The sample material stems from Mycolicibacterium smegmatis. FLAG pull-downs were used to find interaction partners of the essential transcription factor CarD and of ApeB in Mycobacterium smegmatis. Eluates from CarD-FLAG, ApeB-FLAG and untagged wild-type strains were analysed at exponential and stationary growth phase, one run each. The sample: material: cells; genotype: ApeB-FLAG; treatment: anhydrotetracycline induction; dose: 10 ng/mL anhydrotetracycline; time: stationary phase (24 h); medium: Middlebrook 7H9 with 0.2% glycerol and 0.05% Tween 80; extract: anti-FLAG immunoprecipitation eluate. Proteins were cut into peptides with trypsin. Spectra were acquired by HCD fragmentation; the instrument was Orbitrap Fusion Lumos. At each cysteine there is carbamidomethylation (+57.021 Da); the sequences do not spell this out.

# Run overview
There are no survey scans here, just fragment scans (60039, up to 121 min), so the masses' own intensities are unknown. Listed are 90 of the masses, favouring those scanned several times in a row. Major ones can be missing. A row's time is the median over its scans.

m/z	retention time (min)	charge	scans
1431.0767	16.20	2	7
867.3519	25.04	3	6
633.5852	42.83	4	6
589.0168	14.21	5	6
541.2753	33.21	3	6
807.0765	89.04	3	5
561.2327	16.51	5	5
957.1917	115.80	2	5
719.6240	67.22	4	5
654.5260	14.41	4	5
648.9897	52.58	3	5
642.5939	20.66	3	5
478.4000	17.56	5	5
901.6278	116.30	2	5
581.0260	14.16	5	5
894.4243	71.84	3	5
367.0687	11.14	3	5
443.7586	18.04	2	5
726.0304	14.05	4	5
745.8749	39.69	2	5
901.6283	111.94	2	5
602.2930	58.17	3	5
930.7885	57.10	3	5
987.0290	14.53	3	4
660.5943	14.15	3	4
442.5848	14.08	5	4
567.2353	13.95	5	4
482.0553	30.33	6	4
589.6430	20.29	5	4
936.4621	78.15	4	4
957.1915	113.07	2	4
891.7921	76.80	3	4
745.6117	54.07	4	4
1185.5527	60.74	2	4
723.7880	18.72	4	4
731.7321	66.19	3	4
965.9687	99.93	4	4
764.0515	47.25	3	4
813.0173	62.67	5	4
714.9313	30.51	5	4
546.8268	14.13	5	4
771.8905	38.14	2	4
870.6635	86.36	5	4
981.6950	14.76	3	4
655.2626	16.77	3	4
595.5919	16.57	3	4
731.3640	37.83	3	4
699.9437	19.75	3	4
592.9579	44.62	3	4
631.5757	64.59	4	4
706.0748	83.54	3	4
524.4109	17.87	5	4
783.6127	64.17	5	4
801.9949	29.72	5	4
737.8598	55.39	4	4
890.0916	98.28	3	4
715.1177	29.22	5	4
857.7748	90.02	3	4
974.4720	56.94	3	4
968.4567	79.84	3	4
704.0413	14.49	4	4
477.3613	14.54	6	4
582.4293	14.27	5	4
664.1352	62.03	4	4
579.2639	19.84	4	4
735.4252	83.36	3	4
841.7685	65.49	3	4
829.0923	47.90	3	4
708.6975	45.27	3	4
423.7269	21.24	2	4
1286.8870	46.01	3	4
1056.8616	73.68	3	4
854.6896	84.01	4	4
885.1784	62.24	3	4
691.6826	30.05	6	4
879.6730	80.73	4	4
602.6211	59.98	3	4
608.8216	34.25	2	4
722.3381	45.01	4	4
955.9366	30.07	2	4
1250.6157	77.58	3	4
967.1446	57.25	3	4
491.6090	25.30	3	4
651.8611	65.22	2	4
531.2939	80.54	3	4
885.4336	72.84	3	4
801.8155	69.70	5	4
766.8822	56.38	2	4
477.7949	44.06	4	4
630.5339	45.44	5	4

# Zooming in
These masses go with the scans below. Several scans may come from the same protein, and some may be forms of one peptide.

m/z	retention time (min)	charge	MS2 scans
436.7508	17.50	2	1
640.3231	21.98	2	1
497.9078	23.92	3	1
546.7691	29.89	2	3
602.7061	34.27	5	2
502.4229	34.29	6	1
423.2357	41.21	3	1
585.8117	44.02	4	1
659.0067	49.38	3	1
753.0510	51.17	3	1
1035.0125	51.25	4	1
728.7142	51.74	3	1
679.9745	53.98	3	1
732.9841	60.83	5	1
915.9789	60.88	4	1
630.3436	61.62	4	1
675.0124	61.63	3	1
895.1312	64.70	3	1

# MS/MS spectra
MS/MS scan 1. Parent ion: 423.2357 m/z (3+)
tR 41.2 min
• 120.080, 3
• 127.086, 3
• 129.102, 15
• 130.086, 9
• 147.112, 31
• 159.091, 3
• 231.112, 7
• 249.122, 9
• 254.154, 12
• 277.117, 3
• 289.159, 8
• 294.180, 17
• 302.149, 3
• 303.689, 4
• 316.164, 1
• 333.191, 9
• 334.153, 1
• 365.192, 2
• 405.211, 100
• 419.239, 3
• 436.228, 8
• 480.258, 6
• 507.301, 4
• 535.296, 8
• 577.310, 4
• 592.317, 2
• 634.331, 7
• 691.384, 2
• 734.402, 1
Fragment assignments: y1 (147.11), y2 (333.19), y3 (480.26), y4 (577.31), y4²⁺ (289.16), y5 (634.33), b4 (365.19), b5 (436.23), b6 (535.30), b8 (691.38), y1-H2O (129.10), y1-NH3 (130.09), y2-NH3 (316.16), a6 (507.30), internal GPF (302.15), immonium F (120.08), immonium W (159.09)
Putative peptide: GGLHAVVGPFWK (prob. 0.99)

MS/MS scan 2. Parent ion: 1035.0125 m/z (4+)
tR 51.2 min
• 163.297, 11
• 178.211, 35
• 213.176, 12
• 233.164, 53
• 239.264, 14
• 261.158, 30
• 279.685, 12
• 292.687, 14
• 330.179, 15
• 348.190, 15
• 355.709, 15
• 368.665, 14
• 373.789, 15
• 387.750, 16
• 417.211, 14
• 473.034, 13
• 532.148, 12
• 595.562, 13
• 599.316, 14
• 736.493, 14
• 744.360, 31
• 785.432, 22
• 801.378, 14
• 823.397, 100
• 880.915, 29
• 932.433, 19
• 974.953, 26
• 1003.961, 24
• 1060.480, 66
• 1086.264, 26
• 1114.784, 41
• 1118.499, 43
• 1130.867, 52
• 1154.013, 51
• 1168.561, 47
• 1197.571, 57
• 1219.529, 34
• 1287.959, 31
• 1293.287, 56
Fragment assignments: y12²⁺ (744.36), y14²⁺ (823.40), y15²⁺ (880.92), y17²⁺ (974.95), y19²⁺ (1060.48), b2 (261.16), b3 (348.19), b3-H2O (330.18), b4-H2O (417.21), b15-H2O²⁺ (785.43), a2 (233.16)
Putative peptide: FLSSLSLATDRPVTVIMADNGSTDGTPEEAEQRYPNVR (prob. 0.60); or something else (prob. 0.40)

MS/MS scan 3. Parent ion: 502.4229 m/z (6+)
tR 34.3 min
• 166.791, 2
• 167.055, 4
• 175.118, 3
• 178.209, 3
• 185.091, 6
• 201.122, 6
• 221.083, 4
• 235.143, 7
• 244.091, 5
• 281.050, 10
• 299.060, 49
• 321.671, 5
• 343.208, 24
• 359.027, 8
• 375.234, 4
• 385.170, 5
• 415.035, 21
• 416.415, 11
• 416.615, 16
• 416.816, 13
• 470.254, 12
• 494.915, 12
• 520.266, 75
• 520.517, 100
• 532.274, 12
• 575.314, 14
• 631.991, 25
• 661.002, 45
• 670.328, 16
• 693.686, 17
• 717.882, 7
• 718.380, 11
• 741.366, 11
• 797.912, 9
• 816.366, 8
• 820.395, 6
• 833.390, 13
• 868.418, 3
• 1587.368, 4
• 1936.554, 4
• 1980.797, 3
Fragment assignments: y1 (175.12), y3 (343.21), y13²⁺ (741.37), y14²⁺ (797.91), y14³⁺ (532.27), y17³⁺ (631.99), y18³⁺ (661.00), b6 (670.33), b7 (833.39), b7-NH3 (816.37), internal PSAE (385.17)
Putative peptide: AGWQNIYVPSAEVLHYKGHSTGRDPAR (prob. 0.90)

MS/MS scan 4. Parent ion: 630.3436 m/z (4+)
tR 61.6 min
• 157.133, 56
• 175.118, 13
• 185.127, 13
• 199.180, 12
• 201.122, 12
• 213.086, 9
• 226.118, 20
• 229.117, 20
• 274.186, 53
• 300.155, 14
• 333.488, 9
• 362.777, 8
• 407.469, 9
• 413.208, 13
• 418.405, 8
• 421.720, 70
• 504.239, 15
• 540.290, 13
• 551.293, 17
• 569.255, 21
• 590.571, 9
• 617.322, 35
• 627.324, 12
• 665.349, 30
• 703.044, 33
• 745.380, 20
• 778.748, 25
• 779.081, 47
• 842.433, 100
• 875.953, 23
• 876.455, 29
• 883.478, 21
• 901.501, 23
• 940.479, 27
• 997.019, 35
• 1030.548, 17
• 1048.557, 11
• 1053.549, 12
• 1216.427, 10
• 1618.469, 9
Fragment assignments: y1 (175.12), y16²⁺ (875.95), y17²⁺ (940.48), y17³⁺ (627.32), y18²⁺ (997.02), y19²⁺ (1053.55), y21³⁺ (778.75), b2 (185.13), b3 (300.16), a2 (157.13), y21³⁺ iso1 (779.08), y16²⁺ iso1 (876.46)
Putative peptide: AIDLLLEASDRWPHAGAFGPLIR (prob. 0.90)
Likely interfering peptide: LAAHFFLTFPQLDDVR [z=3] - y2 (274.19), y4 (504.24), b5 (540.29), y5 (617.32), y6 (745.38), y7 (842.43), b9 (1048.56)

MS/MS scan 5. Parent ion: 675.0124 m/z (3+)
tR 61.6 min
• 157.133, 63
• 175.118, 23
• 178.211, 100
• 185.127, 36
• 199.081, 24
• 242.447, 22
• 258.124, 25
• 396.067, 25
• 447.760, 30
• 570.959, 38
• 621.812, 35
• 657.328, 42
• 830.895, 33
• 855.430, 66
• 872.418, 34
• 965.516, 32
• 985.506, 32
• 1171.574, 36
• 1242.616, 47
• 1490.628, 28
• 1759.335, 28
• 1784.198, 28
Fragment assignments: y1 (175.12), y8 (872.42), y9 (985.51), y10 (1171.57), y11 (1242.62), y11²⁺ (621.81), y12²⁺ (657.33), y16²⁺ (855.43), b2 (185.13), a2 (157.13), internal AW (258.12)
Putative peptide: ALEPGELAAWLSEHSLGSR (prob. 0.90)

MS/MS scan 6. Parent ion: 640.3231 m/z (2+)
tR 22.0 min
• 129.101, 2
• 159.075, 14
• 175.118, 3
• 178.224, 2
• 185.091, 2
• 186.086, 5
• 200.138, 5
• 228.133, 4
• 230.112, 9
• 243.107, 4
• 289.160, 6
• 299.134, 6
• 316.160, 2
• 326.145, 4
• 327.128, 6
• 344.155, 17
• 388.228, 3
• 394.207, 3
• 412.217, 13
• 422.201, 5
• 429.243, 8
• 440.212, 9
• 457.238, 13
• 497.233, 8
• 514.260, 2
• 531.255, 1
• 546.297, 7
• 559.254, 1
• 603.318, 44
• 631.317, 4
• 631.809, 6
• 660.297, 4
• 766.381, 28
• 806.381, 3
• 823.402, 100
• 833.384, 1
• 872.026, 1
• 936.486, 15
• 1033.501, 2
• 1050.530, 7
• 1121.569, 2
Fragment assignments: y1 (175.12), y2 (289.16), y3 (388.23), y5 (546.30), y6 (603.32), y7 (766.38), y8 (823.40), y9 (936.49), y10 (1050.53), y11 (1121.57), b2 (159.08), b3 (230.11), b4 (344.16), b5 (457.24), b6 (514.26), y8-NH3 (806.38), y10-NH3 (1033.50), b4-H2O (326.15), b4-NH3 (327.13), b5-NH3 (440.21), b6-NH3 (497.23), b7-NH3 (660.30), a4 (316.16), a5 (429.24), parent-H2O²⁺ (631.32), parent-NH3²⁺ (631.81), internal AN (186.09), internal NL-CO (200.14), internal NL (228.13), internal GAN (243.11)
Putative peptide: TGANLGYGSAVNR (prob. 0.99)

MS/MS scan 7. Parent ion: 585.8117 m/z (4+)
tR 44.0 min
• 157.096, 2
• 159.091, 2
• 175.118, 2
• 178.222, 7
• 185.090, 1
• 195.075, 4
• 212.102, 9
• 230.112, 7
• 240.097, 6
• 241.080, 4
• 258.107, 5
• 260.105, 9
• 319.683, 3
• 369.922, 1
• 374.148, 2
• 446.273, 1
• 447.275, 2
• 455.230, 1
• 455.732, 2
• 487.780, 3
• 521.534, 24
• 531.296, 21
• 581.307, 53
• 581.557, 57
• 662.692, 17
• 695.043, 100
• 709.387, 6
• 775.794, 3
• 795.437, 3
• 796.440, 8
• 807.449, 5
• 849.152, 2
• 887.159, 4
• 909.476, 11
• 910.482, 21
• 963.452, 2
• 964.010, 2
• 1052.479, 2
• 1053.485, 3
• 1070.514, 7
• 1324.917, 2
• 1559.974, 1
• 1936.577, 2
Fragment assignments: y1 (175.12), y8²⁺ (487.78), y9²⁺ (531.30), y12²⁺ (709.39), y14²⁺ (807.45), y17³⁺ (662.69), y18³⁺ (695.04), y18⁴⁺ (521.53), b2 (258.11), b2-H2O (240.10), b2-NH3 (241.08), b9-NH3 (963.45), a2 (230.11), parent-H2O⁴⁺ (581.31), parent-NH3⁴⁺ (581.56), internal VG (157.10), internal PS (185.09), immonium W (159.09)
Putative peptide: QEPSERPVGWLSGSCLLLRR (prob. 0.90)
Likely interfering peptide: VCNYVSWIK [z=2] - b2 (260.11), b3 (374.15), y3 (446.27), y6 (795.44), y7 (909.48)

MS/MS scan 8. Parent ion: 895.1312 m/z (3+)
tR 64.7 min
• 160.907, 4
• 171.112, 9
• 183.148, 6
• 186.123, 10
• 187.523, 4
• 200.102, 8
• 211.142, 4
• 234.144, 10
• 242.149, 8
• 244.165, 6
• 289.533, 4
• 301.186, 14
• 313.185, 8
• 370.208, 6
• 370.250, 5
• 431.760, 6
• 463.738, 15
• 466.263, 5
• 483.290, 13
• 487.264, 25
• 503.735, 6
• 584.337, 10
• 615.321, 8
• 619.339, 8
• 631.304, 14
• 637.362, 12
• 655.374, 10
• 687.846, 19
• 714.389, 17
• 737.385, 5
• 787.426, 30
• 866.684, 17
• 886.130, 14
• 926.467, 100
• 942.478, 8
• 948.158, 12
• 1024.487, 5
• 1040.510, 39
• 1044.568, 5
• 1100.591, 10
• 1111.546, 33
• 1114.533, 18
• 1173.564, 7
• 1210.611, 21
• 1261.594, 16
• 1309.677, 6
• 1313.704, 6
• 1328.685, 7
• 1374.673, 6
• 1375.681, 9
Fragment assignments: y2 (244.17), y3 (301.19), y4 (487.26), y5 (615.32), y6 (714.39), y8 (926.47), y8²⁺ (463.74), y9 (1040.51), y10 (1111.55), y11 (1210.61), y12 (1309.68), b2 (171.11), b3 (242.15), b4 (370.21), b5 (483.29), b6 (584.34), b7 (655.37), b12 (1114.53), b13 (1261.59), b14 (1374.67), b5-NH3 (466.26), b7-H2O (637.36), internal AQ (200.10), internal AQL (313.19), b14 iso1 (1375.68)
Putative peptide: AVAQLTAGEGTDFLVVANPDVQWGPK (prob. 0.99)

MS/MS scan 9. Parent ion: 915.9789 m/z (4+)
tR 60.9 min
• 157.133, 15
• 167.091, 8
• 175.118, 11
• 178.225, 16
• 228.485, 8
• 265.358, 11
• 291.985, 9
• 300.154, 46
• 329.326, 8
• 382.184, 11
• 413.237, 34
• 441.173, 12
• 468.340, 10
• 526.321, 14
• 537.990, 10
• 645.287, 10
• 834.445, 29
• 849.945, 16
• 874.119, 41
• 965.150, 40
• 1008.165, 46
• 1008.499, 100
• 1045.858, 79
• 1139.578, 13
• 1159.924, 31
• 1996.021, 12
Compared with scan 4, the neutral mass is about 1142.54 Da heavier. Recurring here: scan 4's b3 and y1. Moved by the same mass, divided by the ion's charge: scan 4's y17³⁺ to 1008.17 (y28³⁺ here).
Fragment assignments: y1 (175.12), y8 (834.45), y22²⁺ (1139.58), y24³⁺ (874.12), y27³⁺ (965.15), y28³⁺ (1008.17), y29³⁺ (1045.86), b3 (300.15), b4 (413.24), b5 (526.32), a2 (157.13), y28³⁺ iso1 (1008.50)
Putative peptide: AIDLLLEASDRWPHAGAFGPLIRDPDGAIYPSAR (prob. 0.90)

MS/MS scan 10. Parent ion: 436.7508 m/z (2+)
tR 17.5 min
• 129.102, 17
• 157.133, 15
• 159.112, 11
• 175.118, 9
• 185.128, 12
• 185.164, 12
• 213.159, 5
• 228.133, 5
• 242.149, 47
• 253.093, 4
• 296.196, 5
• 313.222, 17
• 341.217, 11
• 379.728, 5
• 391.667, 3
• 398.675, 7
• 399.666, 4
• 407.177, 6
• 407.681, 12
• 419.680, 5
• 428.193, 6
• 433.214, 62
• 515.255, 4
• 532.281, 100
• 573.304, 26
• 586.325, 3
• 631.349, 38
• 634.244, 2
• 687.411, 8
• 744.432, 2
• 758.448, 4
Fragment assignments: y1 (175.12), y4 (433.21), y5 (532.28), y6 (631.35), y7 (744.43), b3 (242.15), b4 (341.22), y5-NH3 (515.26), a4 (313.22), internal LV-CO (185.16), internal LV (213.16)
Putative peptide: AGLVVGNSR (prob. 0.99)

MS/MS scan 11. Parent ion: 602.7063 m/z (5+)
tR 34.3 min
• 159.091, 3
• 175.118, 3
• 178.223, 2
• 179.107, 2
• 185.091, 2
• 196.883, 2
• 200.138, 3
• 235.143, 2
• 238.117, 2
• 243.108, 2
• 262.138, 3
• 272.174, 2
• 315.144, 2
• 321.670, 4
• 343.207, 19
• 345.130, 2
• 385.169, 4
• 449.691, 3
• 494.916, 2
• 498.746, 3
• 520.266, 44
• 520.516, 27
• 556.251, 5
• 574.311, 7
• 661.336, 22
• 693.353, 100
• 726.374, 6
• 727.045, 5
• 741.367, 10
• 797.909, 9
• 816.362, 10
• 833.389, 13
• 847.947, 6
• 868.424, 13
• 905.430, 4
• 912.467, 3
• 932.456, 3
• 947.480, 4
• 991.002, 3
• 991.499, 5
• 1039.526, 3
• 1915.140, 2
Same neutral mass as scan 3, at another charge and at about the same time. The peaks in common include scan 3's b7, y1, y3, y13²⁺ and y14²⁺.
Fragment assignments: y1 (175.12), y3 (343.21), y9²⁺ (498.75), y13²⁺ (741.37), y14²⁺ (797.91), y17²⁺ (947.48), y18²⁺ (991.00), y19²⁺ (1039.53), y19³⁺ (693.35), y20³⁺ (726.37), b3 (315.14), b7 (833.39), b8 (932.46), b7-NH3 (816.36), internal PS (185.09), internal QN (243.11), internal PSAE (385.17), immonium W (159.09), y18²⁺ iso1 (991.50)
Putative peptide: AGWQNIYVPSAEVLHYKGHSTGRDPAR (prob. 0.90)

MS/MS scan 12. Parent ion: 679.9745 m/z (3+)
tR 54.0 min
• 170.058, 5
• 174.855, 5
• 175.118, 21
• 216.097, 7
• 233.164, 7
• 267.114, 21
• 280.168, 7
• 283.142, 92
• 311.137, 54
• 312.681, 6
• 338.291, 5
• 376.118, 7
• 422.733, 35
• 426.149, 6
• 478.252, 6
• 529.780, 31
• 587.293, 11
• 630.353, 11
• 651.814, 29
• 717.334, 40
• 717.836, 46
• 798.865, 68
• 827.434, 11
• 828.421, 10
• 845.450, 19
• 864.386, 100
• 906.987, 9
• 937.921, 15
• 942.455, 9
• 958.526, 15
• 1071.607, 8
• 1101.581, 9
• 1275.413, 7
Fragment assignments: y1 (175.12), y4²⁺ (280.17), y7²⁺ (422.73), y9²⁺ (529.78), y10²⁺ (587.29), y11²⁺ (651.81), y12²⁺ (717.33), y13²⁺ (798.87), y14²⁺ (864.39), y15²⁺ (937.92), b2 (311.14), y7-NH3 (827.43), y8-NH3 (942.46), a2 (283.14), internal MED (376.12), internal MYM (426.15), y12²⁺ iso1 (717.84)
Putative peptide: YFMYMEDVDLGDRLDR (prob. 0.99)

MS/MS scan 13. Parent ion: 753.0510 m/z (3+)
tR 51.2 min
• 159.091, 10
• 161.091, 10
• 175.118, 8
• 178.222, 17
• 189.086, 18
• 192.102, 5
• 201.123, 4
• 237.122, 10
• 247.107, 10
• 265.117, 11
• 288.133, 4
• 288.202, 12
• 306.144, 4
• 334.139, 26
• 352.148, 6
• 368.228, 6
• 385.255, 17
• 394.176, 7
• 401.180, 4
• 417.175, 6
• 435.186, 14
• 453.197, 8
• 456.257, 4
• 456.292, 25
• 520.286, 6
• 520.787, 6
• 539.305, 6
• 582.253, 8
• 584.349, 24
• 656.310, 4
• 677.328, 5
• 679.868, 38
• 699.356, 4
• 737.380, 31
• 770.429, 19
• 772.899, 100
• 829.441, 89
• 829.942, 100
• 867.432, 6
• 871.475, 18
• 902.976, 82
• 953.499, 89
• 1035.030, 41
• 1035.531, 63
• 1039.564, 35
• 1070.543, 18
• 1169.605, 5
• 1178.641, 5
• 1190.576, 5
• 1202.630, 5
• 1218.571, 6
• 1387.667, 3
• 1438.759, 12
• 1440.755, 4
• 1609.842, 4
Fragment assignments: y1 (175.12), y2 (288.20), y3 (385.26), y4 (456.29), y5 (584.35), y6 (770.43), y7 (871.48), y9 (1039.56), y9²⁺ (520.29), y10 (1202.63), y11²⁺ (679.87), y12²⁺ (737.38), y13²⁺ (772.90), y14²⁺ (829.44), y15²⁺ (902.98), y16²⁺ (953.50), y17²⁺ (1035.03), b2 (189.09), b3 (352.15), b4 (453.20), b10 (1218.57), y3-NH3 (368.23), b3-H2O (334.14), b4-H2O (435.19), b5-H2O (582.25), a2 (161.09), a10 (1190.58), internal TY-CO (237.12), internal TY-H2O (247.11), internal TY (265.12), internal TW (288.13), internal LADR (456.26), immonium W (159.09), y9²⁺ iso1 (520.79), y14²⁺ iso1 (829.94), y17²⁺ iso1 (1035.53)
Putative peptide: STYTFLADRYPATWQAPLR (prob. 0.99)

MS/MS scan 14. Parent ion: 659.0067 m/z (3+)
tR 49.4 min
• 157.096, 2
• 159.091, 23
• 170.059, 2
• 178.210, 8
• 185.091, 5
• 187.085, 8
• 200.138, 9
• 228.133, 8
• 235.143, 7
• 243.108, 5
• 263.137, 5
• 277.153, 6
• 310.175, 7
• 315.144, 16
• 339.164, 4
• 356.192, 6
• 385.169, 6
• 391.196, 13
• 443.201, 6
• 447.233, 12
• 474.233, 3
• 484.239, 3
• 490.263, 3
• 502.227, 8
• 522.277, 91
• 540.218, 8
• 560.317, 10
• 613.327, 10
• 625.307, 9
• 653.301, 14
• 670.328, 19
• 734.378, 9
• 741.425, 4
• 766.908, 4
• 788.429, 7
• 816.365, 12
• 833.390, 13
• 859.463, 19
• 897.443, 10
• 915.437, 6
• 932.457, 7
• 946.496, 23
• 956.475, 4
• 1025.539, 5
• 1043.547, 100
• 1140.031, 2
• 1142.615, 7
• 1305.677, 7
Relative to scan 11, this peptide measures about 1034.50 Da lighter. Shared peaks include scan 11's b3, b7 and b8. Moved by the same mass, divided by the ion's charge: scan 11's y19²⁺ to 522.28 (y9²⁺ here).
Fragment assignments: y2 (310.18), y3 (447.23), y4 (560.32), y6 (788.43), y7 (859.46), y8 (946.50), y9 (1043.55), y9²⁺ (522.28), y10 (1142.62), y11 (1305.68), y13²⁺ (766.91), b3 (315.14), b4 (443.20), b6 (670.33), b7 (833.39), b8 (932.46), y9-H2O (1025.54), b5-NH3 (540.22), b6-NH3 (653.30), b7-NH3 (816.37), b8-NH3 (915.44), internal PS-CO (157.10), internal PS (185.09), internal NI-CO (200.14), internal NI (228.13), internal YV-CO (235.14), internal QN (243.11), internal YV (263.14), internal IY (277.15), internal QNI (356.19), internal PSAE (385.17), internal NIY (391.20), internal PSAEV (484.24), internal NIYV (490.26), immonium W (159.09)
Putative peptide: AGWQNIYVPSAEVLHYK (prob. 0.99)

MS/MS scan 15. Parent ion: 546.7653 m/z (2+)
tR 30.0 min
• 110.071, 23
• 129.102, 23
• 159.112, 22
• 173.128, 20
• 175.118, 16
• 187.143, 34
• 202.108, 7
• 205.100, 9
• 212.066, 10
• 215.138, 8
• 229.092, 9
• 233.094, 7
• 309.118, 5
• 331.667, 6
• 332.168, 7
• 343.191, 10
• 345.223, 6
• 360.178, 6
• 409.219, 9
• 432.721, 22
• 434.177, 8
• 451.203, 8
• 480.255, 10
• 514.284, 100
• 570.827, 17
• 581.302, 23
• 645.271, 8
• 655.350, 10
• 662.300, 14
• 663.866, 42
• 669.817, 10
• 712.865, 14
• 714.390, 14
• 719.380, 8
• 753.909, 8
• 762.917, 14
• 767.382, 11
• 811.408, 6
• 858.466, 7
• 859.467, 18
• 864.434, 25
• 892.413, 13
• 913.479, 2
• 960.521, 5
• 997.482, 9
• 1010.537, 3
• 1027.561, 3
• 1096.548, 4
Fragment assignments: y1 (175.12), y3 (409.22), y4 (480.26), y5 (581.30), y6 (767.38), y7 (864.43), y7²⁺ (432.72), b2 (229.09), b2-NH3 (212.07), b3-NH3 (309.12)
Putative peptide: NNPWTAAYR (prob. 0.99)

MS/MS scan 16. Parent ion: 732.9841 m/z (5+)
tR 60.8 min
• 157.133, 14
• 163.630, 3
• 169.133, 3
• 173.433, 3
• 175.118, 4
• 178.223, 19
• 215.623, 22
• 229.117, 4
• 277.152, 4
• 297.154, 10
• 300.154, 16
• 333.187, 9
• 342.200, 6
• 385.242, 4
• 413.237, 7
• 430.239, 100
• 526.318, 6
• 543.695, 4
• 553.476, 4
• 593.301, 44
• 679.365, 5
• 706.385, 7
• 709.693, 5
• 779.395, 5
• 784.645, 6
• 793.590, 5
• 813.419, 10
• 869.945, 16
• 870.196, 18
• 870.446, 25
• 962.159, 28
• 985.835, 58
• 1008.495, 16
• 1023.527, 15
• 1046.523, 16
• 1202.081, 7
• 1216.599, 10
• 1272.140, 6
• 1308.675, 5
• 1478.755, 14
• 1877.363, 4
The same neutral mass as scan 9, in a different charge state and at about the same time. Shared peaks include scan 9's b3, b4, b5 and y1.
Fragment assignments: y1 (175.12), y3 (333.19), y4 (430.24), y4²⁺ (215.62), y5 (593.30), y5²⁺ (297.15), y6 (706.39), y10 (1046.52), b3 (300.15), b4 (413.24), b5 (526.32), b27³⁺ (962.16), b28³⁺ (985.84), b29³⁺ (1023.53), a2 (157.13), a4 (385.24), internal ID (229.12), internal IY (277.15), internal IDL (342.20)
Putative peptide: AIDLLLEASDRWPHAGAFGPLIRDPDGAIYPSAR (prob. 0.90)

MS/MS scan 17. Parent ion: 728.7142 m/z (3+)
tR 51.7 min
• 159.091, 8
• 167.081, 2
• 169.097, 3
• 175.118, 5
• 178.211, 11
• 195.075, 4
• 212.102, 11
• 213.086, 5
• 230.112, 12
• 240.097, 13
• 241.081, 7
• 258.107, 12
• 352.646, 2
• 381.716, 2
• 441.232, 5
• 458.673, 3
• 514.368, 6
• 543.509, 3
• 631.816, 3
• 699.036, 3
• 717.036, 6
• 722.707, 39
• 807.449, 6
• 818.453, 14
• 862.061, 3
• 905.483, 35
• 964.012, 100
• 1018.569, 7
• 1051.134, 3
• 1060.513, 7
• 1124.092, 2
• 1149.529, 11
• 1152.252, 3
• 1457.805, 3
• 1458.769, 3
Fragment assignments: y1 (175.12), y4 (514.37), y7 (818.45), y8 (905.48), y9 (1018.57), y14²⁺ (807.45), y17²⁺ (964.01), b2 (258.11), b2-H2O (240.10), b2-NH3 (241.08), b10-NH3 (1149.53), b11-NH3²⁺ (631.82), a2 (230.11), parent-H2O³⁺ (722.71), immonium W (159.09)
Putative peptide: QEPSERPVGWLSGSCLLLR (prob. 0.90)

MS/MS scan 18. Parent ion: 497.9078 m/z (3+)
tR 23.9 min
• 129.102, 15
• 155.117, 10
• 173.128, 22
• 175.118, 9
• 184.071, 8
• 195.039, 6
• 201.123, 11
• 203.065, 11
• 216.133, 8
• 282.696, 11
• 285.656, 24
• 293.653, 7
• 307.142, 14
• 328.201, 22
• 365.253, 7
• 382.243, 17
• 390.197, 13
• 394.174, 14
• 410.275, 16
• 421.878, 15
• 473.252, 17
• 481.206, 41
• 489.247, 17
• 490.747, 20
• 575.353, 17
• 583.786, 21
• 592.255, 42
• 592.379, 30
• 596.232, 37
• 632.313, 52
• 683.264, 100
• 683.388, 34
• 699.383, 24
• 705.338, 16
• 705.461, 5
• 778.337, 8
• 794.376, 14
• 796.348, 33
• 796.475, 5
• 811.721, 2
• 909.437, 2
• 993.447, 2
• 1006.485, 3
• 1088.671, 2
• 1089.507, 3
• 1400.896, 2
Fragment assignments: y1 (175.12), y8²⁺ (490.75), y9²⁺ (583.79), y10²⁺ (632.31), y10³⁺ (421.88)
Putative peptide: NNPWTAAYRQDR (prob. 0.85); or something else (prob. 0.15)

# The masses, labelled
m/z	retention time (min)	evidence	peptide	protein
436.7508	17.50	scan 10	AGLVVGNSR	wbbL1
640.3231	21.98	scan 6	TGANLGYGSAVNR	wbbL1
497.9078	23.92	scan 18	NNPWTAAYRQDR	wbbL1
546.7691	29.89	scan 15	NNPWTAAYR	wbbL1
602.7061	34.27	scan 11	AGWQNIYVPSAEVLHYKGHSTGRDPAR	wbbL1
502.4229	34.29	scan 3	AGWQNIYVPSAEVLHYKGHSTGRDPAR	wbbL1
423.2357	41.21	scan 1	GGLHAVVGPFWK	wbbL1
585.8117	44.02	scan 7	QEPSERPVGWLSGSCLLLRR	wbbL1
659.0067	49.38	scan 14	AGWQNIYVPSAEVLHYK	wbbL1
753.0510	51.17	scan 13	STYTFLADRYPATWQAPLR	wbbL1
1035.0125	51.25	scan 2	FLSSLSLATDRPVTVIMADNGSTDGTPEEAEQRYPNVR (uncertain)	wbbL1, if the peptide is right
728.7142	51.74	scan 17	QEPSERPVGWLSGSCLLLR	wbbL1
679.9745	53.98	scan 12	YFMYMEDVDLGDRLDR	wbbL1
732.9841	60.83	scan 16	AIDLLLEASDRWPHAGAFGPLIRDPDGAIYPSAR	wbbL1
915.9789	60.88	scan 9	AIDLLLEASDRWPHAGAFGPLIRDPDGAIYPSAR	wbbL1
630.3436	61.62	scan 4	AIDLLLEASDRWPHAGAFGPLIR	wbbL1
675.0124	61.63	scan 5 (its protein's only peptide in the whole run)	ALEPGELAAWLSEHSLGSR	polA (rests on one peptide)
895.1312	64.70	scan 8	AVAQLTAGEGTDFLVVANPDVQWGPK	wbbL1

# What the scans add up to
- Scans 1, 3, 4, 6, 7, 8, 9, 10, 11, 12, 13, 14, 15, 16, 17 and 18: 14 peptides of dTDP-RHA:A-D-GlcNAc-diphosphoryl polyprenol-A-3-L-rhamnosyl transferase wbbL1 (wbbL1, I7F9K4). These scans cover residues 64-136, 144-187, 200-242, 250-268 and 279-287 of its 296 residues. Scan 2 may belong here too.